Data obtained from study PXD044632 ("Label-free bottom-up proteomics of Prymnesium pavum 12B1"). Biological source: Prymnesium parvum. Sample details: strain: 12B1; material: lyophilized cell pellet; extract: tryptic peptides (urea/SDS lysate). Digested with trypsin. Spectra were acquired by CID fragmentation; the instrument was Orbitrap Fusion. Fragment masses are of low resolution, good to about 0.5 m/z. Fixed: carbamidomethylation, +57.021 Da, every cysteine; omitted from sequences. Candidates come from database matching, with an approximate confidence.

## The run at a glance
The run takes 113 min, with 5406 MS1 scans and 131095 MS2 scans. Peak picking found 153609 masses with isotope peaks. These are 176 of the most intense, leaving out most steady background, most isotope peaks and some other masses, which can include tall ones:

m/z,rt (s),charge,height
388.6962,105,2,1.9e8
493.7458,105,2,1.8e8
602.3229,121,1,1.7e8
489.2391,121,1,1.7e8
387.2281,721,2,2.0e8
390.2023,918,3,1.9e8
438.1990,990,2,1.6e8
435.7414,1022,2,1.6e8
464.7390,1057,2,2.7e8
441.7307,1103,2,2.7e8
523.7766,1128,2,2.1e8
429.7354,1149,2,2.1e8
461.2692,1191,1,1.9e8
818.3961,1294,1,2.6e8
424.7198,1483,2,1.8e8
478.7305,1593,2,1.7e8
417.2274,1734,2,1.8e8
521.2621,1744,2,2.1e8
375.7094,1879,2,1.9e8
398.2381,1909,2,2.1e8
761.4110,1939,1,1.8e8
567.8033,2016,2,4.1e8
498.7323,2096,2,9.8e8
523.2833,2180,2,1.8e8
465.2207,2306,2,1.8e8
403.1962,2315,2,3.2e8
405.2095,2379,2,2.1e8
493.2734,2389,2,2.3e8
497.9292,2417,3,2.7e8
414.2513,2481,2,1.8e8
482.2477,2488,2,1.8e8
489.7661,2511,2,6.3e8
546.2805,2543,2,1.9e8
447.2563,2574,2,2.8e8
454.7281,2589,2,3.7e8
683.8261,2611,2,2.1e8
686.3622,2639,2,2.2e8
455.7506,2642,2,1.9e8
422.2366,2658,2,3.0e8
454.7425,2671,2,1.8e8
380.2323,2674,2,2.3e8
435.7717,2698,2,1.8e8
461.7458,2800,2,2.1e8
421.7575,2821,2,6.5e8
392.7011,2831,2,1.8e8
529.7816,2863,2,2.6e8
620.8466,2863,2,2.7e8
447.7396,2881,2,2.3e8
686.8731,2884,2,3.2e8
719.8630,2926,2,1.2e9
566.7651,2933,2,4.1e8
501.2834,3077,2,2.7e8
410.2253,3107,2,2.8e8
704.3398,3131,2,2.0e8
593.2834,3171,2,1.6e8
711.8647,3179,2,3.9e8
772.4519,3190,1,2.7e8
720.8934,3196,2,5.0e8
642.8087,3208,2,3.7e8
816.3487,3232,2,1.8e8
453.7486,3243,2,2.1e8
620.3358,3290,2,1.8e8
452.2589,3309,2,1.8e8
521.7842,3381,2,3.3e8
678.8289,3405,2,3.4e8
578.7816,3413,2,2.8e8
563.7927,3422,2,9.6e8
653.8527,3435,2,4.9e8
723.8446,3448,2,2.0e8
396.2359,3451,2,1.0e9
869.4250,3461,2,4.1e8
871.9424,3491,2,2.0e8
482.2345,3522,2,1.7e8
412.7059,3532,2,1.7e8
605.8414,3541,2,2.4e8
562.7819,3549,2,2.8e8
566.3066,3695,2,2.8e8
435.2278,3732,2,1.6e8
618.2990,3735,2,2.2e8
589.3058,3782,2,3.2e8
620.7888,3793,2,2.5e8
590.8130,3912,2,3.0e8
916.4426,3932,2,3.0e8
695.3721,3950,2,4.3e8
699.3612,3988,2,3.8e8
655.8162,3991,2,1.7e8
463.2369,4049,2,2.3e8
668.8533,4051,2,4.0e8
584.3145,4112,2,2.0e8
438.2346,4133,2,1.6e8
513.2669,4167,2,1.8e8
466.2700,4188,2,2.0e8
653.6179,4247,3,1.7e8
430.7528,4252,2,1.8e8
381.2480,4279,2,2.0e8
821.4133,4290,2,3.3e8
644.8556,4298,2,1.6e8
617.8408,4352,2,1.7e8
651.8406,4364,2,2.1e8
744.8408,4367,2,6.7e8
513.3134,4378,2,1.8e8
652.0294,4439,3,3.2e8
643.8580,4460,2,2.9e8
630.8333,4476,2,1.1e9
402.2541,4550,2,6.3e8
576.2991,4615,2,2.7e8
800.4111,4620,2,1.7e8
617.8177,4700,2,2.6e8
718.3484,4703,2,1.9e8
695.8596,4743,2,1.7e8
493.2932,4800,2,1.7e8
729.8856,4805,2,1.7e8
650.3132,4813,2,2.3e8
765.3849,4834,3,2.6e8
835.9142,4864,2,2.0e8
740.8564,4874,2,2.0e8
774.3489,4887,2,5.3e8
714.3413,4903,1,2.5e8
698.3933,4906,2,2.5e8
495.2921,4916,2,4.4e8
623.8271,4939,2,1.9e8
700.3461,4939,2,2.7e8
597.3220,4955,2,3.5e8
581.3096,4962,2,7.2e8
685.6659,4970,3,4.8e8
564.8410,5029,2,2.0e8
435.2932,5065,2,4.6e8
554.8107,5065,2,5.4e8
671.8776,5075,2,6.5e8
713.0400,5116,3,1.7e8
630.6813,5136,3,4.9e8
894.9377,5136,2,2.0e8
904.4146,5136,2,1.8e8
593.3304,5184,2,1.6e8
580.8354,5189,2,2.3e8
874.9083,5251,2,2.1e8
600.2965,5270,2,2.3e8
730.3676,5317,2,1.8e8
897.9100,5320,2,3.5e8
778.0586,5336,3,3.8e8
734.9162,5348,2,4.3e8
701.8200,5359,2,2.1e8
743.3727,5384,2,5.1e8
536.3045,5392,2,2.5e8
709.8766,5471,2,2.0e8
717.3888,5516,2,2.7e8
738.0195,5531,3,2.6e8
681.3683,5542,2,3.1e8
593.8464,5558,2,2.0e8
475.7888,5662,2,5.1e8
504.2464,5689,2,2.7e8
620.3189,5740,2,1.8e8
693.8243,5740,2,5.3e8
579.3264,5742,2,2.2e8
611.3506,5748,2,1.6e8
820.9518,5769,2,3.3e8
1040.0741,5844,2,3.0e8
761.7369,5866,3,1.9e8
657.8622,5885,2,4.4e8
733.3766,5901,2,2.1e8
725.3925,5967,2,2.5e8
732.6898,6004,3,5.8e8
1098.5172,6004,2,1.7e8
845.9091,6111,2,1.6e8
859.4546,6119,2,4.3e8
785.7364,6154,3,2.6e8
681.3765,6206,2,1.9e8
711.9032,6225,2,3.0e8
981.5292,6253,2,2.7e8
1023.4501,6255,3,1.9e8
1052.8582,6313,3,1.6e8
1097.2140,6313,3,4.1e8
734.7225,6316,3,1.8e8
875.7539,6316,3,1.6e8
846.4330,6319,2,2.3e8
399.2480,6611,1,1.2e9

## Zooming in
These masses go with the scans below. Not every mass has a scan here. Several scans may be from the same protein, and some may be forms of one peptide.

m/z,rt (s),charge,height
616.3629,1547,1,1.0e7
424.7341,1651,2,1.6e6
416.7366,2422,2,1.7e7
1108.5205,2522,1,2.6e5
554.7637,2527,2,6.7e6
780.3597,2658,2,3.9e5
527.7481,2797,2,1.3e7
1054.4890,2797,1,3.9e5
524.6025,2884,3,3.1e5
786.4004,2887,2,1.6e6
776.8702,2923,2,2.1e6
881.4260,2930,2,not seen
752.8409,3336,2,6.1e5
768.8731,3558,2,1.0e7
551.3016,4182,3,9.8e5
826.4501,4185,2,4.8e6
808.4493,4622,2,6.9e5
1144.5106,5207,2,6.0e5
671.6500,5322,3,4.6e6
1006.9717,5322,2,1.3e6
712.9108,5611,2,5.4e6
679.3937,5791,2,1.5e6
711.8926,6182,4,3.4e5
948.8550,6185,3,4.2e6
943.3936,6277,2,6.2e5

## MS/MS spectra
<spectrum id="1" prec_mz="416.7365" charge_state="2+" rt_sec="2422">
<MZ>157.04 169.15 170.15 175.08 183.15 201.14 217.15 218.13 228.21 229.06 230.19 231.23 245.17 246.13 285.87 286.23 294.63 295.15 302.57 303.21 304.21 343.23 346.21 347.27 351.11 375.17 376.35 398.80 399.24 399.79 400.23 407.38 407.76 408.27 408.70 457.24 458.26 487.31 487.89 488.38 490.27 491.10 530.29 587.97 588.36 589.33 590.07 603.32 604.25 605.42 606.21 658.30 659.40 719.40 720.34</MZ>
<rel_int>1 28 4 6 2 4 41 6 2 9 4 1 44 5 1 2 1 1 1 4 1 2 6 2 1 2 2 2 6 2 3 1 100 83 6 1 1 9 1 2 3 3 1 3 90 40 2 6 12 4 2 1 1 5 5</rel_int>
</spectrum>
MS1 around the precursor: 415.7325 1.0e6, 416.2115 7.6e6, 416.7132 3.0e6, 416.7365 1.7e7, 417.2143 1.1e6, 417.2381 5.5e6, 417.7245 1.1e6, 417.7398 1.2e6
Likeliest peptide: LMTALQR
Confidence: likely, 70%
Other possibilities: none close
Source protein: Inositol 2-dehydrogenase (AB1Y20_012288, A0AB34K2N9), if the peptide is right
Fragment annotation: 407.76: precursor-H2O²⁺, 588.36: y5, 245.17: b2, 217.15: a2, 589.33: y5 iso1, 487.31: y4, 346.21: b3, 175.08: y1, 719.40: y6, 303.21: y2

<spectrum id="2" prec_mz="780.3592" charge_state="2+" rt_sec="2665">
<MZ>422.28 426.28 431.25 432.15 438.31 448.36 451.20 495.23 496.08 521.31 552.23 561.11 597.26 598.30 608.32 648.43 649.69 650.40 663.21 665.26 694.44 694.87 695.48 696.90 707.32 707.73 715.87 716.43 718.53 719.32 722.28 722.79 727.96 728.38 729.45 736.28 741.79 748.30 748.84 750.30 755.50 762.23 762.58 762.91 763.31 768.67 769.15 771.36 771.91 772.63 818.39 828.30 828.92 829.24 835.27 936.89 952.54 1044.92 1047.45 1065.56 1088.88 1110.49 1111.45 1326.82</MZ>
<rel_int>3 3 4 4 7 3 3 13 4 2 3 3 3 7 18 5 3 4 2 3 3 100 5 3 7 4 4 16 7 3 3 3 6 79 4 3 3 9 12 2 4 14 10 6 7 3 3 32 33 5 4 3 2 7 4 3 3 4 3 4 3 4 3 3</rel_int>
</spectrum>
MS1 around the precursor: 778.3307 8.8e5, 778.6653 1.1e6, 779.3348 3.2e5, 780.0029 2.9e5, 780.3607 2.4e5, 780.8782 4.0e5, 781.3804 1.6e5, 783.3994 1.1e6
Likeliest peptide: FSGSAM[+15.9949]QQVLGGM[+15.9949]SK
Confidence: near certain, 99%
Other possibilities: none close
Source protein: Inositol 2-dehydrogenase (AB1Y20_012288, A0AB34K2N9)
Fragment annotation: 771.36: precursor-H2O²⁺, 608.32: y6, 495.23: y5, 438.31: y4, 1065.56: b10, 818.39: y8-NH3, 496.08: y5 iso1, 1110.49: y10, 1111.45: y10 iso1, 597.26: b6, 952.54: b9, 1047.45: b10-H2O, 422.28: a5

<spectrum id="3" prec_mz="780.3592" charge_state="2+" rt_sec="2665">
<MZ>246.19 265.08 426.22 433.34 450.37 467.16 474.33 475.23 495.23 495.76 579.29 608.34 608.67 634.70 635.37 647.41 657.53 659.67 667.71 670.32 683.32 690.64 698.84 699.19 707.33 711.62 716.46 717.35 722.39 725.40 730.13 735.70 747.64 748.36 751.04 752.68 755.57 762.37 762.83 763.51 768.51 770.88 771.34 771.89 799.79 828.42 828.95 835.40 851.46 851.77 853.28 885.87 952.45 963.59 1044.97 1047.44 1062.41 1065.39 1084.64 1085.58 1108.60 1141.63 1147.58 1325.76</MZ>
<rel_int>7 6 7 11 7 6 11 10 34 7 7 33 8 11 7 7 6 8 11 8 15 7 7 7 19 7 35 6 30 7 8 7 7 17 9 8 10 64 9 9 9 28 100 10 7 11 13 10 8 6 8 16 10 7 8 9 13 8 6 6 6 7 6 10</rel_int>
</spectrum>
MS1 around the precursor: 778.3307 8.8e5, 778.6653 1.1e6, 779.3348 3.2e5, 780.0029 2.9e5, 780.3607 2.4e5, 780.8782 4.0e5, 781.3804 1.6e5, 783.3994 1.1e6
Same precursor as scan 2 and at about the same time. Recurring here: scan 2's b9, b10, y5 and y6.
Likeliest peptide: FSGSAM[+15.9949]QQVLGGM[+15.9949]SK
Confidence: near certain, 99%
Other possibilities: none close
Source protein: Inositol 2-dehydrogenase (AB1Y20_012288, A0AB34K2N9)
Fragment annotation: 771.34: precursor-H2O²⁺, 495.23: y5, 608.34: y6, 707.33: y7 or b7-H2O, 634.70: y12²⁺, 952.45: b9, 835.40: y8 or b8-H2O, 1325.76: y13, 1047.44: b10-H2O, 1065.39: b10, 853.28: b8, 963.59: y9, 579.29: b6-H2O, 725.40: b7

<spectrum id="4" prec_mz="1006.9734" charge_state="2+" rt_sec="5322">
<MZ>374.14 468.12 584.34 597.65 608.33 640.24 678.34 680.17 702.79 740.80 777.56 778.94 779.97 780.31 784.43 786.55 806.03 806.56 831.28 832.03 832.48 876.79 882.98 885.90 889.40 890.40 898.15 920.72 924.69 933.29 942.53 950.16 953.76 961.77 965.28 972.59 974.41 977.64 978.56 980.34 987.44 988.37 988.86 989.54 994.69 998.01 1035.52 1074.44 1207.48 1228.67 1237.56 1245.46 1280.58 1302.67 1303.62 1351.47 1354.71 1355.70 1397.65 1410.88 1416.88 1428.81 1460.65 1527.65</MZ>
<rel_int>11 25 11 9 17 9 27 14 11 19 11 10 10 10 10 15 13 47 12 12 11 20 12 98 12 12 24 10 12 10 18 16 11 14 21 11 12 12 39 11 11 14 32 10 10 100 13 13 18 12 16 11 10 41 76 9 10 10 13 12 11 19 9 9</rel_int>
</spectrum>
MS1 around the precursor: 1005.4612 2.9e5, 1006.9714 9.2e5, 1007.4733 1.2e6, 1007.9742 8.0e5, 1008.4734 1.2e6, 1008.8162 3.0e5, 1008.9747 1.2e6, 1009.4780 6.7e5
Likeliest peptide: ELPFECMQGDKPISFSK
Confidence: near certain, 99%
Other possibilities: none close
Source protein: Inositol 2-dehydrogenase (AB1Y20_012288, A0AB34K2N9)
Fragment annotation: 998.01: precursor-H2O²⁺, 885.90: y15²⁺, 806.56: y7, 978.56: y9, 678.34: y6, 468.12: y4, 1207.48: b10, 942.53: y16²⁺, 1237.56: y11, 1397.65: y12, 1035.52: b8, 1074.44: b9-H2O, 889.40: b7-H2O, 1527.65: b13-H2O

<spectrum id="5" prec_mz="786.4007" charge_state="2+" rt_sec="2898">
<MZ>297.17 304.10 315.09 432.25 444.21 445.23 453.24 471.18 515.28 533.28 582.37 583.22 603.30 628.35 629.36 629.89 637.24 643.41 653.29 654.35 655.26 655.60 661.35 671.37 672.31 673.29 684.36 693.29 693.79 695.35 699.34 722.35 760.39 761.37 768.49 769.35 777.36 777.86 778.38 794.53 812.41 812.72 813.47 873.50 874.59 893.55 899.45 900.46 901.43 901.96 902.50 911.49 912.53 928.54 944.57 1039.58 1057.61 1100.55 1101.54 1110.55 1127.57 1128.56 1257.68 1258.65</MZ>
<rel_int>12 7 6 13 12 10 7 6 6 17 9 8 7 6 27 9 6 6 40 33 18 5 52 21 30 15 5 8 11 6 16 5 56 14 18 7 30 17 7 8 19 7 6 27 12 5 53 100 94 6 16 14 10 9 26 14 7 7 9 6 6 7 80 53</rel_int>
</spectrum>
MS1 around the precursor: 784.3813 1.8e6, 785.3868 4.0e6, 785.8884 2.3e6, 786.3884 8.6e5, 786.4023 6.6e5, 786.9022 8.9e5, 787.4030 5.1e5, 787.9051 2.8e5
Likeliest peptide: VSQPSEAIVQTQER
Confidence: near certain, 99%
Other possibilities: none close
Source protein: K Homology domain-containing protein (AB1Y20_010842, A0AB34IPN5)
Fragment annotation: 1257.68: y11, 760.39: y6, 1258.65: y11 iso1, 661.35: y5, 777.36: precursor-H2O²⁺, 629.36: y11²⁺, 873.50: y7, 944.57: y8, 671.37: a7, 812.41: b8, 533.28: y4, 699.34: b7, 1039.58: b10, 911.49: b9, 761.37: y6 iso1, 432.25: y3, 297.17: b3-H2O, 874.59: y7 iso1, 912.53: b9 iso1, 693.29: y12²⁺, 304.10: y2, 515.28: y4-H2O, 471.18: a5, 628.35: b6, 315.09: b3, 643.41: y5-H2O, 893.55: b9-H2O, 684.36: y12-H2O²⁺

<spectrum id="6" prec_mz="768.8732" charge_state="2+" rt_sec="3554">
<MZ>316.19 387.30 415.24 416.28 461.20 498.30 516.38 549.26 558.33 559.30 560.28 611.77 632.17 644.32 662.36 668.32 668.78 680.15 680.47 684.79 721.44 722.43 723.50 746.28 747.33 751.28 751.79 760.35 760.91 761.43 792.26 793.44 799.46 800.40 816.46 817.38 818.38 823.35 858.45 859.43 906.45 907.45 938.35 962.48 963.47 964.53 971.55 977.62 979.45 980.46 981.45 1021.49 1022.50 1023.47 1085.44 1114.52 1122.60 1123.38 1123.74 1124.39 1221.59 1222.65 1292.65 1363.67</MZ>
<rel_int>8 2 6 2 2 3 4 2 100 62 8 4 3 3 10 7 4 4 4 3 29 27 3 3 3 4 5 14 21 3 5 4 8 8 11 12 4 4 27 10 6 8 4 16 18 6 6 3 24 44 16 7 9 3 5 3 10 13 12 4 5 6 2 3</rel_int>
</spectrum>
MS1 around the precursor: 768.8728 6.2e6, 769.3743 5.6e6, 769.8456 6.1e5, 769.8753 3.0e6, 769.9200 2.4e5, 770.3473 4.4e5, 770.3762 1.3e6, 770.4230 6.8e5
Likeliest peptide: AMIVTDNAYPNTAR
Confidence: near certain, 99%
Other possibilities: none close
Source protein: Inositol 2-dehydrogenase (AB1Y20_012288, A0AB34K2N9)
Fragment annotation: 558.33: y5, 721.44: y6, 979.45: b9, 962.48: b9-NH3, 816.46: b8, 1122.60: y10, 799.46: b8-NH3, 316.19: b3, 1021.49: y9, 906.45: y8, 415.24: b4, 1221.59: y11, 516.38: b5, 498.30: b5-H2O, 461.20: y4, 387.30: a4

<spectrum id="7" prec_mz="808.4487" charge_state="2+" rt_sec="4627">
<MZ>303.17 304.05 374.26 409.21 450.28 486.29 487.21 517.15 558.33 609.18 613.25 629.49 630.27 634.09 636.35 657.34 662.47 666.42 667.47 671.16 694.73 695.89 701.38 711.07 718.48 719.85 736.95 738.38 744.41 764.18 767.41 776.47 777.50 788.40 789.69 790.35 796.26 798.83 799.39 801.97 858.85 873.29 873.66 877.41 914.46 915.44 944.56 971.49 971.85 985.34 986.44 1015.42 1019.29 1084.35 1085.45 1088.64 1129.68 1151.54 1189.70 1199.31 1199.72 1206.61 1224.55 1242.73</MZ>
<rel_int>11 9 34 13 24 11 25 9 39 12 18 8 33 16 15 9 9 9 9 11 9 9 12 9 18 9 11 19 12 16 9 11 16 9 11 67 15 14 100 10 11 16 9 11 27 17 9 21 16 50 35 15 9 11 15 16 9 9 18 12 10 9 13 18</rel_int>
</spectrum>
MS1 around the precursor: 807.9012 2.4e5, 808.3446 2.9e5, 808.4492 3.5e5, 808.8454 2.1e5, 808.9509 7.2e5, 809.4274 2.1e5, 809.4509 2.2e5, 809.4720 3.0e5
Likeliest peptide: IVTITGSAESVAIAQR
Confidence: near certain, 99%
Other possibilities: none close
Source protein: K Homology domain-containing protein (AB1Y20_010842, A0AB34IPN5)
Fragment annotation: 799.39: precursor-H2O²⁺, 558.33: y5, 374.26: y3, 487.21: y4, 1242.73: b13, 1189.70: y12, 1088.64: y11, 744.41: y7, 303.17: y2, 944.56: y9, 657.34: y6, 1129.68: b12, 873.66: y8

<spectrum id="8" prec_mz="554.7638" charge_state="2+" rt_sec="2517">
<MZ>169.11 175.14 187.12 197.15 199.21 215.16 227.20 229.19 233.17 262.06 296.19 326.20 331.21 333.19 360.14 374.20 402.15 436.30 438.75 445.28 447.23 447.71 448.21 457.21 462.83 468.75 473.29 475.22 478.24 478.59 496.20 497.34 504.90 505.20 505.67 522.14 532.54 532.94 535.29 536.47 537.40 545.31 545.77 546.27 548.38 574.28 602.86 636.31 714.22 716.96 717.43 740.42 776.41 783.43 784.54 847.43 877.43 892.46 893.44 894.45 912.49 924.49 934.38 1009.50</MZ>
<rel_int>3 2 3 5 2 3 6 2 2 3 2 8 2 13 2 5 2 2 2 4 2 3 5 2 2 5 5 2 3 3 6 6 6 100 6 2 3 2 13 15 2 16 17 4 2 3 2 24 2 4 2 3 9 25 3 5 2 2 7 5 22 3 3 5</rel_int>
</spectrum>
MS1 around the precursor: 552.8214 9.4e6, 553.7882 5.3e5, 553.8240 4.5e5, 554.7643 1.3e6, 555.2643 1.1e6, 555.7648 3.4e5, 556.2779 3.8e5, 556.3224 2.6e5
Likeliest peptide: VPEFTSDASR
Confidence: near certain, 99%
Other possibilities: none close
Source protein: Inositol 2-dehydrogenase (AB1Y20_012288, A0AB34K2N9)
Fragment annotation: 505.20: y9²⁺, 783.43: y7, 636.31: y6, 912.49: y8, 545.77: precursor-H2O²⁺, 333.19: y3, 535.29: y5, 776.41: b7, 326.20: b3, 197.15: b2, 473.29: b4, 847.43: b8, 1009.50: y9, 448.21: y4, 445.28: a4, 169.11: a2, 934.38: b9, 574.28: b5, 262.06: y2, 784.54: y7 iso1, 175.14: y1

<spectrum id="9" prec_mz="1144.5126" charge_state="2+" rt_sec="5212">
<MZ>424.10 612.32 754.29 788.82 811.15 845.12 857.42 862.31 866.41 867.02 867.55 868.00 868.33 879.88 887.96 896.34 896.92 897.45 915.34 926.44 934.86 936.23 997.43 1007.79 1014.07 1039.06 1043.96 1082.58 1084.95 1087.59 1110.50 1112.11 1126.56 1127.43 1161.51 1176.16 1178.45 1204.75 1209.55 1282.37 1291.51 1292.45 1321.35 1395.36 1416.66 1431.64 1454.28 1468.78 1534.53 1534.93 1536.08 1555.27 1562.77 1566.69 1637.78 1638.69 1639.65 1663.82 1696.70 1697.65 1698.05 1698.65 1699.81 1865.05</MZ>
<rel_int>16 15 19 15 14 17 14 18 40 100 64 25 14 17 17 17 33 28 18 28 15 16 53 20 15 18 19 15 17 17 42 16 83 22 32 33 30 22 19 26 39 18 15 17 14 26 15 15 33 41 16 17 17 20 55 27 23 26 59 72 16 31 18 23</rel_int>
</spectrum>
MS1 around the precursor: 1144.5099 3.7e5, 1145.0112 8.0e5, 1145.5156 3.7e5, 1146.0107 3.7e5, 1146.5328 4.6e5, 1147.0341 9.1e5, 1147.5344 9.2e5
Likeliest peptide: YLM[+15.9949]NSEPVEVLASGSCCIDK
Confidence: very likely, 90%
Other possibilities: none close
Source protein: Inositol 2-dehydrogenase (AB1Y20_012288, A0AB34K2N9)
Fragment annotation: 997.43: y9, 1110.50: y10, 1534.93: y14, 1291.51: b11, 1161.51: b10-NH3, 1178.45: b10, 926.44: y8, 1663.82: y15, 1431.64: b13-H2O, 1865.05: y17, 754.29: b6, 1209.55: y11, 1292.45: b11 iso1, 424.10: b3, 1536.08: y14 iso1

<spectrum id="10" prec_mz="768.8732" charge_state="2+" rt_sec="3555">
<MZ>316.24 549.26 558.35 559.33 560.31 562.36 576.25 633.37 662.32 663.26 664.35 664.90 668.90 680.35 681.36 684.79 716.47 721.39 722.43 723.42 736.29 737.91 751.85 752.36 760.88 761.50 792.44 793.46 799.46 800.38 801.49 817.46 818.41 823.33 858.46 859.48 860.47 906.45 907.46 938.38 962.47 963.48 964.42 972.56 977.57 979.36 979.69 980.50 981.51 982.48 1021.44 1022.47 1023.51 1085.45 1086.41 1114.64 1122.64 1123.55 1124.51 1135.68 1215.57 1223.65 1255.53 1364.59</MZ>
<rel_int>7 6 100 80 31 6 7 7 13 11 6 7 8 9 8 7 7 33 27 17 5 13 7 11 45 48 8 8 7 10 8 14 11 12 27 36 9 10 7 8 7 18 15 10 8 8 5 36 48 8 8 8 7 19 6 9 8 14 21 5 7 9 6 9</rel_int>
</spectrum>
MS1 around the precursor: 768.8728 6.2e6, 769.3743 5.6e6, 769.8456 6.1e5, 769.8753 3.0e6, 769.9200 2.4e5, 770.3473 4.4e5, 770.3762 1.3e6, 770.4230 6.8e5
Same precursor as scan 6 and at about the same time. Recurring here: that scan's b3, b9, y5, y6, y8, y9 and y10.
Likeliest peptide: AMIVTDNAYPNTAR
Confidence: very likely, 90%
Other possibilities: none close
Source protein: Inositol 2-dehydrogenase (AB1Y20_012288, A0AB34K2N9)
Fragment annotation: 558.35: y5, 721.39: y6, 906.45: y8, 979.36: b9, 1021.44: y9, 792.44: y7, 1122.64: y10, 907.46: y8 iso1, 316.24: b3, 799.46: b8-NH3, 962.47: b9-NH3

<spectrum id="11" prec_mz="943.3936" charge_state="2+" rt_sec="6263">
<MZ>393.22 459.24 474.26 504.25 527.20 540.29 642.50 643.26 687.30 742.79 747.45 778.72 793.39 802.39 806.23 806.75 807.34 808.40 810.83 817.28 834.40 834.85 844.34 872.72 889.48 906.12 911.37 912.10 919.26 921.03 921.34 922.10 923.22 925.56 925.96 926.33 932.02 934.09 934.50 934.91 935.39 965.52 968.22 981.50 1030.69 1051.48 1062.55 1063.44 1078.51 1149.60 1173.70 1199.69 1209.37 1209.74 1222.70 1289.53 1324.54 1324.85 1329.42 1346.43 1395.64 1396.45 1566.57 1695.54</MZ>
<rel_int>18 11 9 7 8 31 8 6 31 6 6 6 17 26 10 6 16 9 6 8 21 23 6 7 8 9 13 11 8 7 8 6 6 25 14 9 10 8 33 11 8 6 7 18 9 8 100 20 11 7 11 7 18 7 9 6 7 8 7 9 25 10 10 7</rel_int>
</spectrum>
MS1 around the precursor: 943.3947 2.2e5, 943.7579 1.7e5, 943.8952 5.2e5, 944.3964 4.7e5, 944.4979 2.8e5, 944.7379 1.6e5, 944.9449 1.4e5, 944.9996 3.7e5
Likeliest peptide: AFTGNADM[+15.9949]PYDFFMSR
Confidence: near certain, 99%
Other possibilities: none close
Source protein: Inositol 2-dehydrogenase (AB1Y20_012288, A0AB34K2N9)
Fragment annotation: 1062.55: y8, 934.50: precursor-H2O²⁺, 540.29: y4, 687.30: y5, 802.39: y6, 1395.64: y11, 834.40: y14²⁺, 1063.44: y8 iso1, 393.22: y3, 807.34: b8-NH3, 1566.57: y13, 1396.45: y11 iso1, 1346.43: b12, 474.26: b5-NH3, 808.40: b8-NH3 iso1, 921.34: b9, 1324.54: y10, 1199.69: b11, 1329.42: b12-NH3, 965.52: y7

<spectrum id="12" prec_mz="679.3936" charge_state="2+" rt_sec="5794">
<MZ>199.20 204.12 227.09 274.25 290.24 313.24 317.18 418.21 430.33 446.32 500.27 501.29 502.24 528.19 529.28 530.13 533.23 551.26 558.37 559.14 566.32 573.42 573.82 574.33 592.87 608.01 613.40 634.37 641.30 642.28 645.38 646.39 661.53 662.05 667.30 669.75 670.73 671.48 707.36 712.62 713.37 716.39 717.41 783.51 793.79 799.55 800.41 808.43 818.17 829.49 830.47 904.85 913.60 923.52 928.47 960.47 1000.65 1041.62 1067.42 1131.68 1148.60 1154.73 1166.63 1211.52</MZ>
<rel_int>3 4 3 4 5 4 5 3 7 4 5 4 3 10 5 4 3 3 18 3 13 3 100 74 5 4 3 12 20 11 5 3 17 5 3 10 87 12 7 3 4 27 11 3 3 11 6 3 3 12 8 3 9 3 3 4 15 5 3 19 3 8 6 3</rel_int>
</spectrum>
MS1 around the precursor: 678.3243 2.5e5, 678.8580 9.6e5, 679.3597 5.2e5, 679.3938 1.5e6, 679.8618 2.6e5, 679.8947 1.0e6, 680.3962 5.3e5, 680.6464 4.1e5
Likeliest peptide: LLMSNGAIGAIIGK
Confidence: near certain, 99%
Other possibilities: none close
Source protein: K Homology domain-containing protein (AB1Y20_010842, A0AB34IPN5)
Fragment annotation: 670.73: precursor-H2O²⁺, 1131.68: y12, 558.37: y6, 1000.65: y11, 566.32: y12²⁺, 829.49: a9, 671.48: y7, 799.55: y9, 913.60: y10, 1154.73: b12, 430.33: y4, 317.18: y3, 1041.62: b11, 204.12: y2, 783.51: b8-NH3, 227.09: b2, 928.47: b10, 199.20: a2

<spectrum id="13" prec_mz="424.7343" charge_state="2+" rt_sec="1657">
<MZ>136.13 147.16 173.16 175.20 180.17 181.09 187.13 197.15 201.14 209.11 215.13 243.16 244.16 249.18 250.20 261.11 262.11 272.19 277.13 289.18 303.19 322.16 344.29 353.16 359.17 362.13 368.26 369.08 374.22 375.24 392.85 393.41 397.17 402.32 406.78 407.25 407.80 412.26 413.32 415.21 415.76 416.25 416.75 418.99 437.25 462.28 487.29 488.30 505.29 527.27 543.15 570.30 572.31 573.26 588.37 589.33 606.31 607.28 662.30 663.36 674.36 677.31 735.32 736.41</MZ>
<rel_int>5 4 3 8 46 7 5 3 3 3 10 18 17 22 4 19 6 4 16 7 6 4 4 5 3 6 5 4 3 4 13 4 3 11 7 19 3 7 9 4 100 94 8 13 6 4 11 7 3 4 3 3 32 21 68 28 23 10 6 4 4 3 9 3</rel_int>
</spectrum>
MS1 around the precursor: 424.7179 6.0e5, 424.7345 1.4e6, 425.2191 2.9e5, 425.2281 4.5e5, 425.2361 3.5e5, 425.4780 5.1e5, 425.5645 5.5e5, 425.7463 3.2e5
Likeliest peptide: LM[+15.9949]TALQR
Confidence: very likely, 95%
Other possibilities: none close
Source protein: Inositol 2-dehydrogenase (AB1Y20_012288, A0AB34K2N9)
Fragment annotation: 415.76: precursor-H2O²⁺, 588.37: y5, 589.33: y5 iso1, 261.11: b2, 243.16: b2-H2O, 487.29: y4, 735.32: y6, 175.20: y1, 362.13: b3, 303.19: y2, 415.21: b4-H2O, 674.36: b6, 736.41: y6 iso1, 570.30: y5-H2O

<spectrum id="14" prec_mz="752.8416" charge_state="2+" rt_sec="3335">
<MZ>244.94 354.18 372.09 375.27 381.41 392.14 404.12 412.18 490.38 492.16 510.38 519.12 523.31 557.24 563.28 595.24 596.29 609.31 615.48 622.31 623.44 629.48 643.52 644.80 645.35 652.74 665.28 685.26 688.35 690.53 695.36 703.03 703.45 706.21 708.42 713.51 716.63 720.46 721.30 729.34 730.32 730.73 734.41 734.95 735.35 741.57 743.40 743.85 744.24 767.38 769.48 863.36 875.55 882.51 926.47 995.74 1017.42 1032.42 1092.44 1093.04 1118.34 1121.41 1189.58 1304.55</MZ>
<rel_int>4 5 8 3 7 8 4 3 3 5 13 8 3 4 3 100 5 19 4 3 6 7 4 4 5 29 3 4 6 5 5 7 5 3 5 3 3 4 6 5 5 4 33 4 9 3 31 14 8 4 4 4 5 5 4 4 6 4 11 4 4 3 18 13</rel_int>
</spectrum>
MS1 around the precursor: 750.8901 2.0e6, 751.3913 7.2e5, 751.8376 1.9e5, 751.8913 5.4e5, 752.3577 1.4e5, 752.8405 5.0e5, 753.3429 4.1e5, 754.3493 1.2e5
Likeliest peptide: VTDPPLDDEMSTGK
Confidence: near certain, 99%
Other possibilities: none close
Source protein: K Homology domain-containing protein (AB1Y20_010842, A0AB34IPN5)
Fragment annotation: 595.24: y11²⁺, 743.40: precursor-H2O²⁺, 652.74: y12²⁺, 1189.58: y11, 1304.55: y12, 510.38: b5, 1092.44: y10, 392.14: y4, 623.44: b6, 492.16: b5-H2O, 882.51: y8, 703.45: y13²⁺, 767.38: y7, 720.46: b7-H2O, 523.31: y5

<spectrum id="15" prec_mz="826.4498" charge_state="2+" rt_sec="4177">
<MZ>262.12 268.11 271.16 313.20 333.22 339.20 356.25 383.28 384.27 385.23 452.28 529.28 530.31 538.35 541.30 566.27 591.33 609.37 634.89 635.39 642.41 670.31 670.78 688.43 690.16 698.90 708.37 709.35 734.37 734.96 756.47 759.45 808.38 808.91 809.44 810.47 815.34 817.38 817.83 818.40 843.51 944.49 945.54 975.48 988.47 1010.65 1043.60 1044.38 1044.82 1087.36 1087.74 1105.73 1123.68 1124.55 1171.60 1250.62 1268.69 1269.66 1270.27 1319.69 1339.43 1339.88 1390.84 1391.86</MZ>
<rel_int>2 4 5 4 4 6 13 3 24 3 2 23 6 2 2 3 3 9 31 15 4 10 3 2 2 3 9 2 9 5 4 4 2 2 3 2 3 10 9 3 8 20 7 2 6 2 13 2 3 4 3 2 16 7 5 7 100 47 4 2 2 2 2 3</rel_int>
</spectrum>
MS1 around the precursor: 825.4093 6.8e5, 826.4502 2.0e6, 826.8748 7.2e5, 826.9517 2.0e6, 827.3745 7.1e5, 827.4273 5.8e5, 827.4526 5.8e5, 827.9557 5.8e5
Likeliest peptide: LAAGAPGAVTSNLPVADK
Confidence: near certain, 99%
Other possibilities: none close
Source protein: K Homology domain-containing protein (AB1Y20_010842, A0AB34IPN5)
Fragment annotation: 1268.69: y13, 1269.66: y13 iso1, 634.89: y13²⁺, 384.27: b5, 529.28: y5, 944.49: y9, 1123.68: b13, 1043.60: y10, 356.25: a5, 817.38: precursor-H2O²⁺, 670.31: y14²⁺, 708.37: b9, 734.37: y16²⁺, 609.37: b8, 843.51: y8, 1124.55: b13 iso1, 1250.62: y13-H2O, 945.54: y9 iso1, 530.31: y5 iso1, 1171.60: y12, 313.20: b4, 642.41: y6, 333.22: y3, 756.47: y7, 809.44: b10, 385.23: b5 iso1, 591.33: b8-H2O, 698.90: y15²⁺, 1390.84: b16, 1319.69: b15, 538.35: b7, 1339.88: y14, 1010.65: b12, 709.35: b9 iso1, 1105.73: b13-H2O, 262.12: y2, 810.47: b10 iso1

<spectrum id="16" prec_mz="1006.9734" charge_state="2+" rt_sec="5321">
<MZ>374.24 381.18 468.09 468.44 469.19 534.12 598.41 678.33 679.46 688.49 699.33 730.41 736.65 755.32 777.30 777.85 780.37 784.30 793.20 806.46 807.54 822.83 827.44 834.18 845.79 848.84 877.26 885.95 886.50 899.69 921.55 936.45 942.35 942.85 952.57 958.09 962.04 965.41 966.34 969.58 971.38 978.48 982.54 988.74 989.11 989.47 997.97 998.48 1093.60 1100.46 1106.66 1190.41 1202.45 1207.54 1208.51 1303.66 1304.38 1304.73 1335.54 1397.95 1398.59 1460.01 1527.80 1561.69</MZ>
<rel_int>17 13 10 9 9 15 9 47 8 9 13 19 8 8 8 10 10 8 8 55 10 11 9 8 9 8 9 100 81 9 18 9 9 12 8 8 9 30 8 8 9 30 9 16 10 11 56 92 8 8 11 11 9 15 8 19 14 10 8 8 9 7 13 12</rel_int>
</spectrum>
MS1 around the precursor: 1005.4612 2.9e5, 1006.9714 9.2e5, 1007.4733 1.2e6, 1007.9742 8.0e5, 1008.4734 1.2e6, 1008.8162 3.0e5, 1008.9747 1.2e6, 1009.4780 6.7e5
Same precursor as scan 4 and at about the same time. The peaks in common include that scan's b10, y4, y6, y7, y9, y15²⁺ and y16²⁺.
Likeliest peptide: ELPFECMQGDKPISFSK
Confidence: near certain, 99%
Other possibilities: none close
Source protein: Inositol 2-dehydrogenase (AB1Y20_012288, A0AB34K2N9)
Fragment annotation: 885.95: y15²⁺, 997.97: precursor-H2O²⁺, 806.46: y7, 678.33: y6, 978.48: y9, 921.55: y8, 1207.54: b10, 381.18: y3, 699.33: y12²⁺, 1190.41: b10-NH3, 1106.66: y10, 807.54: y7 iso1, 468.09: y4, 942.35: y16²⁺, 679.46: y6 iso1, 1208.51: b10 iso1, 1335.54: b11

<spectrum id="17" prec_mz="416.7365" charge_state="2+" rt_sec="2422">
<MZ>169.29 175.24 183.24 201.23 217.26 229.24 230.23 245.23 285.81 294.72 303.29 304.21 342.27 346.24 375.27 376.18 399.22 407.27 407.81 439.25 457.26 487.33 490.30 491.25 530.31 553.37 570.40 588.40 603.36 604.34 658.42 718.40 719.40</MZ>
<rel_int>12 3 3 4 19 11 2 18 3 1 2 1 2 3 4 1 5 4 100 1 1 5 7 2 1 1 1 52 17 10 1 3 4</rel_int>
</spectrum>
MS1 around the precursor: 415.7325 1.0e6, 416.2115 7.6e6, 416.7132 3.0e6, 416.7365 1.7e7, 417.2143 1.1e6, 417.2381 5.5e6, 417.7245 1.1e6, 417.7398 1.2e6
Compared with scan 13, this peptide measures about 16.00 Da lighter. Recurring here: scan 13's y1, y2, y4 and y5. Moved by the same mass: that scan's b2 to 245.23, b3 to 346.24, b6 to 658.42, y6 to 719.40.
Likeliest peptide: LMTALQR
Confidence: likely, 80%
Other possibilities: none close
Source protein: Inositol 2-dehydrogenase (AB1Y20_012288, A0AB34K2N9), if the peptide is right
Fragment annotation: 407.81: precursor-H2O²⁺, 588.40: y5, 217.26: a2, 245.23: b2, 487.33: y4, 719.40: y6, 346.24: b3, 285.81: y5-H2O²⁺, 175.24: y1, 303.29: y2, 530.31: b5, 570.40: y5-H2O, 658.42: b6

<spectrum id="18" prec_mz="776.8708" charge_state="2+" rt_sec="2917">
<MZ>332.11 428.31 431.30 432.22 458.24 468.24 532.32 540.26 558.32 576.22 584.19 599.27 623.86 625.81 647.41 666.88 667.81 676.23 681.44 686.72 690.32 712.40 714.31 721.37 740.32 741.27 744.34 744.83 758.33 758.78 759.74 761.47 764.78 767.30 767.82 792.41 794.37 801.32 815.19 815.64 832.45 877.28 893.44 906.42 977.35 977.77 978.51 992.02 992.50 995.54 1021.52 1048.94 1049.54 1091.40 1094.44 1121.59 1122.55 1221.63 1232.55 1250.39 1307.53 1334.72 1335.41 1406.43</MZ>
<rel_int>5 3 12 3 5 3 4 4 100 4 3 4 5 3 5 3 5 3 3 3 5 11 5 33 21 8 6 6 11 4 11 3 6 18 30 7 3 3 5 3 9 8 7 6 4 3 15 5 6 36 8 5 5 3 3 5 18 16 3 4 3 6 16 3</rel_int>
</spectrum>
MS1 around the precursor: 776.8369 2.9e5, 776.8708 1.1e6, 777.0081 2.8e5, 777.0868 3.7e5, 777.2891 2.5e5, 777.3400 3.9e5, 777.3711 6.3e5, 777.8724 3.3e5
Relative to scan 6, this peptide measures about 16.00 Da heavier. Shared peaks include scan 6's y5, y6, y8, y9, y10 and y11. Moved by the same mass: that scan's b3 to 332.11, b4 to 431.30, b5 to 532.32, b8 to 832.45, b9 to 995.54.
Likeliest peptide: AM[+15.9949]IVTDNAYPNTAR
Confidence: near certain, 99%
Other possibilities: none close
Source protein: Inositol 2-dehydrogenase (AB1Y20_012288, A0AB34K2N9)
Fragment annotation: 558.32: y5, 995.54: b9, 721.37: y6, 767.82: precursor-H2O²⁺, 1122.55: y10, 1221.63: y11, 978.51: b9-NH3, 431.30: b4, 832.45: b8, 1021.52: y9, 792.41: y7, 1334.72: y12, 906.42: y8, 744.34: b7-NH3, 332.11: b3, 647.41: b6, 532.32: b5, 540.26: y5-H2O, 1307.53: b12, 761.47: b7, 432.22: b4 iso1

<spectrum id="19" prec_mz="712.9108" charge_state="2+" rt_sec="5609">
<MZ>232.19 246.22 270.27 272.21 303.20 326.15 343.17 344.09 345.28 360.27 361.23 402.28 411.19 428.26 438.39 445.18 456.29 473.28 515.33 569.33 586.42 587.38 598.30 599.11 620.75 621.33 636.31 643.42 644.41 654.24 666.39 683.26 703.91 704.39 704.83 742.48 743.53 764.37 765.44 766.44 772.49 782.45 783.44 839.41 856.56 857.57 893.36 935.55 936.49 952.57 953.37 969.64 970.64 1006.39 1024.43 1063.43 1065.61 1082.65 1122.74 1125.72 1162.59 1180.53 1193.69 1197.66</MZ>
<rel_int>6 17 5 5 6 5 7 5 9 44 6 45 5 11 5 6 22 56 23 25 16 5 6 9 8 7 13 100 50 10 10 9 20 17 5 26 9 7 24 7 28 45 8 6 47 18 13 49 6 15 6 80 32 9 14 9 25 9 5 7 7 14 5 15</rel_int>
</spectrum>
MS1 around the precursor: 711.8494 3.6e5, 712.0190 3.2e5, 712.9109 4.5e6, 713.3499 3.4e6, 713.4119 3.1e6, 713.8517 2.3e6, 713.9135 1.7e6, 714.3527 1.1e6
Likeliest peptide: LADGVLNVGIIGAGR
Confidence: near certain, 99%
Other possibilities: none close
Source protein: Inositol 2-dehydrogenase (AB1Y20_012288, A0AB34K2N9)
Fragment annotation: 643.42: y7, 969.64: y10, 473.28: y5, 644.41: y7 iso1, 935.55: b10-NH3, 856.56: y9, 782.45: b8, 360.27: y4, 970.64: y10 iso1, 742.48: y8, 1065.61: b11, 569.33: b6, 765.44: b8-NH3, 456.29: b5, 703.91: precursor-H2O²⁺, 857.57: y9 iso1, 586.42: y6, 952.57: b10, 428.26: a5, 666.39: b7-NH3, 743.53: y8 iso1, 683.26: b7, 783.44: b8 iso1, 764.37: b8-H2O, 343.17: y4-NH3, 1125.72: y12, 766.44: b8-NH3 iso1, 361.23: y4 iso1, 232.19: y2, 303.20: y3, 953.37: b10 iso1, 936.49: b10-NH3 iso1, 438.39: b5-H2O, 1193.69: b13, 1122.74: b12, 587.38: y6 iso1, 272.21: a3

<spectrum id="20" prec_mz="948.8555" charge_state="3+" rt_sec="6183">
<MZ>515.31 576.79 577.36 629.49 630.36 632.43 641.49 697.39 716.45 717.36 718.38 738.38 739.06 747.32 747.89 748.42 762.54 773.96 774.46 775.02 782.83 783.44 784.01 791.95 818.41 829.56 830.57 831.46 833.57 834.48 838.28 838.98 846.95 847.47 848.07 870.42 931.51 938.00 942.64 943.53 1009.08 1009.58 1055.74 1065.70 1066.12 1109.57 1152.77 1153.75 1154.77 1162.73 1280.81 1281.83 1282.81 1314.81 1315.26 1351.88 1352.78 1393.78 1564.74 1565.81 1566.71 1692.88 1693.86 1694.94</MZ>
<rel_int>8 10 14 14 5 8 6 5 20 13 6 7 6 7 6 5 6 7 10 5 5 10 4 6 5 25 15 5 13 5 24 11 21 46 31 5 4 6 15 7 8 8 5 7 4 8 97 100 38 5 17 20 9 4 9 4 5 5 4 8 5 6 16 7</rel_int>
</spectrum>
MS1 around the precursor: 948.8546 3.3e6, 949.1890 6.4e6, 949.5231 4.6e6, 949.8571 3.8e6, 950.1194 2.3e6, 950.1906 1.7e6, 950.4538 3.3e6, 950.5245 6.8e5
Likeliest peptide: IGLVHLEALSQCATAQPIIISNPTVAK
Confidence: very likely, 90%
Other possibilities: none close
Source protein: Inositol 2-dehydrogenase (AB1Y20_012288, A0AB34K2N9)
Fragment annotation: 1152.77: y11, 829.56: y8, 838.28: b16-H2O²⁺, 846.95: b16²⁺, 716.45: y7, 1280.81: y12, 942.64: y9, 830.57: y8 iso1, 629.49: y6, 833.57: b8, 576.79: y11²⁺, 515.31: y5, 773.96: b15-H2O²⁺, 943.53: y9 iso1, 1692.88: b16, 630.36: y6 iso1, 1055.74: y10, 834.48: b8 iso1, 1351.88: y13, 1564.74: b15

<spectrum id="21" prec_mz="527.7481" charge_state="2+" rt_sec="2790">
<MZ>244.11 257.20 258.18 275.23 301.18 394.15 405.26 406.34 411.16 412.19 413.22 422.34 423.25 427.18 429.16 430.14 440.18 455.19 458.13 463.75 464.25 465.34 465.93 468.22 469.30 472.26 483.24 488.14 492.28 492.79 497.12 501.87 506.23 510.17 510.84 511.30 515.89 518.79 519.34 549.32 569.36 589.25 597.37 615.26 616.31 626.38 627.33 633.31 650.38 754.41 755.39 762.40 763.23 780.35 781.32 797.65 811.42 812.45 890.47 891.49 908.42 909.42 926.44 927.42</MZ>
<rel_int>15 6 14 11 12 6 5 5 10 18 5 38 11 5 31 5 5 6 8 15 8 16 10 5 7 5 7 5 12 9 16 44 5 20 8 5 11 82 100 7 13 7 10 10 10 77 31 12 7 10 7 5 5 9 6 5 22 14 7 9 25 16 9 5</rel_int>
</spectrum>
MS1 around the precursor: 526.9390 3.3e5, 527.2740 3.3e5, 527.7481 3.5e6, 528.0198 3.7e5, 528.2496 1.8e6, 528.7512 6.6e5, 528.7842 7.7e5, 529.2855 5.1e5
Likeliest peptide: AGDGQGFFQK
Confidence: near certain, 99%
Other possibilities: none close
Source protein: Inositol 2-dehydrogenase (AB1Y20_012288, A0AB34K2N9)
Fragment annotation: 518.79: precursor-H2O²⁺, 626.38: y5, 422.34: y3, 429.16: b5, 627.33: y5 iso1, 908.42: b9, 811.42: y7, 412.19: b5-NH3, 463.75: y8²⁺, 244.11: b3, 812.45: y7 iso1, 258.18: y2-NH3, 569.36: y4, 633.31: b7, 492.28: y9²⁺, 301.18: b4, 275.23: y2, 423.25: y3 iso1, 616.31: b7-NH3, 411.16: b5-H2O, 615.26: b7-H2O, 754.41: y6, 926.44: y8, 780.35: b8, 891.49: b9-NH3, 469.30: b6-NH3, 890.47: b9-H2O, 257.20: y2-H2O, 781.32: b8 iso1, 927.42: y8 iso1, 762.40: b8-H2O, 406.34: y7²⁺, 430.14: b5 iso1, 413.22: b5-NH3 iso1, 405.26: y3-NH3, 468.22: b6-H2O

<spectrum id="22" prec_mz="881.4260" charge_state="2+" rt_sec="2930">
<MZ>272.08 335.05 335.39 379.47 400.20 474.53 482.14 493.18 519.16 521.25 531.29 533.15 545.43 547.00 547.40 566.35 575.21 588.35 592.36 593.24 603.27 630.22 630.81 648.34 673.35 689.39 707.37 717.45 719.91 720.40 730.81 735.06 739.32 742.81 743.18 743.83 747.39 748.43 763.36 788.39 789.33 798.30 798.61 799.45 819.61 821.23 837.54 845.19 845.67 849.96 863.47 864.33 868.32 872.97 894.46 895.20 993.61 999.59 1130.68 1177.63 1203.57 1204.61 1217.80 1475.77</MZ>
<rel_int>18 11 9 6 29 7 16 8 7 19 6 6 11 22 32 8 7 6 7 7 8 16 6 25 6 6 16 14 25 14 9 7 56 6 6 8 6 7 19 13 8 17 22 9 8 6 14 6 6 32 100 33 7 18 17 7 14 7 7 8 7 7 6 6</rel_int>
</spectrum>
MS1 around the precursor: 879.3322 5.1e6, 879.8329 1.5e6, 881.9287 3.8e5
Likeliest peptide: SVGVDSSHVMGGGPPPGPK
Confidence: very likely, 90%
Other possibilities: none close
Source protein: K Homology domain-containing protein (AB1Y20_010842, A0AB34IPN5)
Fragment annotation: 763.36: y9, 894.46: y10, 993.61: y11, 788.39: y17²⁺, 545.43: b6, 999.59: b10, 1130.68: y12, 575.21: y6-NH3, 868.32: b9, 592.36: y6, 689.39: y8-NH3, 1217.80: y13

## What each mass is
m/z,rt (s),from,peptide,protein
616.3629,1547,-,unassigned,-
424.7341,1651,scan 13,LM[+15.9949]TALQR,Inositol 2-dehydrogenase (A0AB34K2N9)
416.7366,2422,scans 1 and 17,LMTALQR (uncertain),"Inositol 2-dehydrogenase (A0AB34K2N9), if the peptide is right"
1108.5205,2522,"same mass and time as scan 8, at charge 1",VPEFTSDASR,Inositol 2-dehydrogenase (A0AB34K2N9)
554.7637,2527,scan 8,VPEFTSDASR,Inositol 2-dehydrogenase (A0AB34K2N9)
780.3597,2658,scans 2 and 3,FSGSAM[+15.9949]QQVLGGM[+15.9949]SK,Inositol 2-dehydrogenase (A0AB34K2N9)
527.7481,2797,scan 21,AGDGQGFFQK,Inositol 2-dehydrogenase (A0AB34K2N9)
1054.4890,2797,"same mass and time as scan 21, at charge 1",AGDGQGFFQK,Inositol 2-dehydrogenase (A0AB34K2N9)
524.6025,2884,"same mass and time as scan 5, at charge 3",VSQPSEAIVQTQER,K Homology domain-containing protein (A0AB34IPN5)
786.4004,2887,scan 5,VSQPSEAIVQTQER,K Homology domain-containing protein (A0AB34IPN5)
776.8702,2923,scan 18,AM[+15.9949]IVTDNAYPNTAR,Inositol 2-dehydrogenase (A0AB34K2N9)
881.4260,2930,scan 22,SVGVDSSHVMGGGPPPGPK,K Homology domain-containing protein (A0AB34IPN5)
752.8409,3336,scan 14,VTDPPLDDEMSTGK,K Homology domain-containing protein (A0AB34IPN5)
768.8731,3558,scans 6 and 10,AMIVTDNAYPNTAR,Inositol 2-dehydrogenase (A0AB34K2N9)
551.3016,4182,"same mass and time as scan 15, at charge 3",LAAGAPGAVTSNLPVADK,K Homology domain-containing protein (A0AB34IPN5)
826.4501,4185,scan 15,LAAGAPGAVTSNLPVADK,K Homology domain-containing protein (A0AB34IPN5)
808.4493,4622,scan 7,IVTITGSAESVAIAQR,K Homology domain-containing protein (A0AB34IPN5)
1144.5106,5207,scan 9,YLM[+15.9949]NSEPVEVLASGSCCIDK,Inositol 2-dehydrogenase (A0AB34K2N9)
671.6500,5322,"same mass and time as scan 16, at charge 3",ELPFECMQGDKPISFSK,Inositol 2-dehydrogenase (A0AB34K2N9)
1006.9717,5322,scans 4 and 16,ELPFECMQGDKPISFSK,Inositol 2-dehydrogenase (A0AB34K2N9)
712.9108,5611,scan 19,LADGVLNVGIIGAGR,Inositol 2-dehydrogenase (A0AB34K2N9)
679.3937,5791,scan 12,LLMSNGAIGAIIGK,K Homology domain-containing protein (A0AB34IPN5)
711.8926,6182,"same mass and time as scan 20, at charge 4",IGLVHLEALSQCATAQPIIISNPTVAK,Inositol 2-dehydrogenase (A0AB34K2N9)
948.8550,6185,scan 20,IGLVHLEALSQCATAQPIIISNPTVAK,Inositol 2-dehydrogenase (A0AB34K2N9)
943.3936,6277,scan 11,AFTGNADM[+15.9949]PYDFFMSR,Inositol 2-dehydrogenase (A0AB34K2N9)

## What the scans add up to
- Scans 2, 3, 4, 6, 8, 9, 10, 11, 13, 16, 18, 19, 20 and 21: 10 peptides of Inositol 2-dehydrogenase (AB1Y20_012288, A0AB34K2N9). These scans cover residues 74-115, 125-134, 194-200, 259-278, 327-340, 345-360, 411-442 and 453-462 of its 466 residues. Scans 1 and 17 may belong here too.
- Scans 5, 7, 12, 14, 15 and 22: 6 peptides of K Homology domain-containing protein (AB1Y20_010842, A0AB34IPN5). These scans cover residues 13-26, 122-135, 153-166, 271-307 and 346-361 of its 445 residues.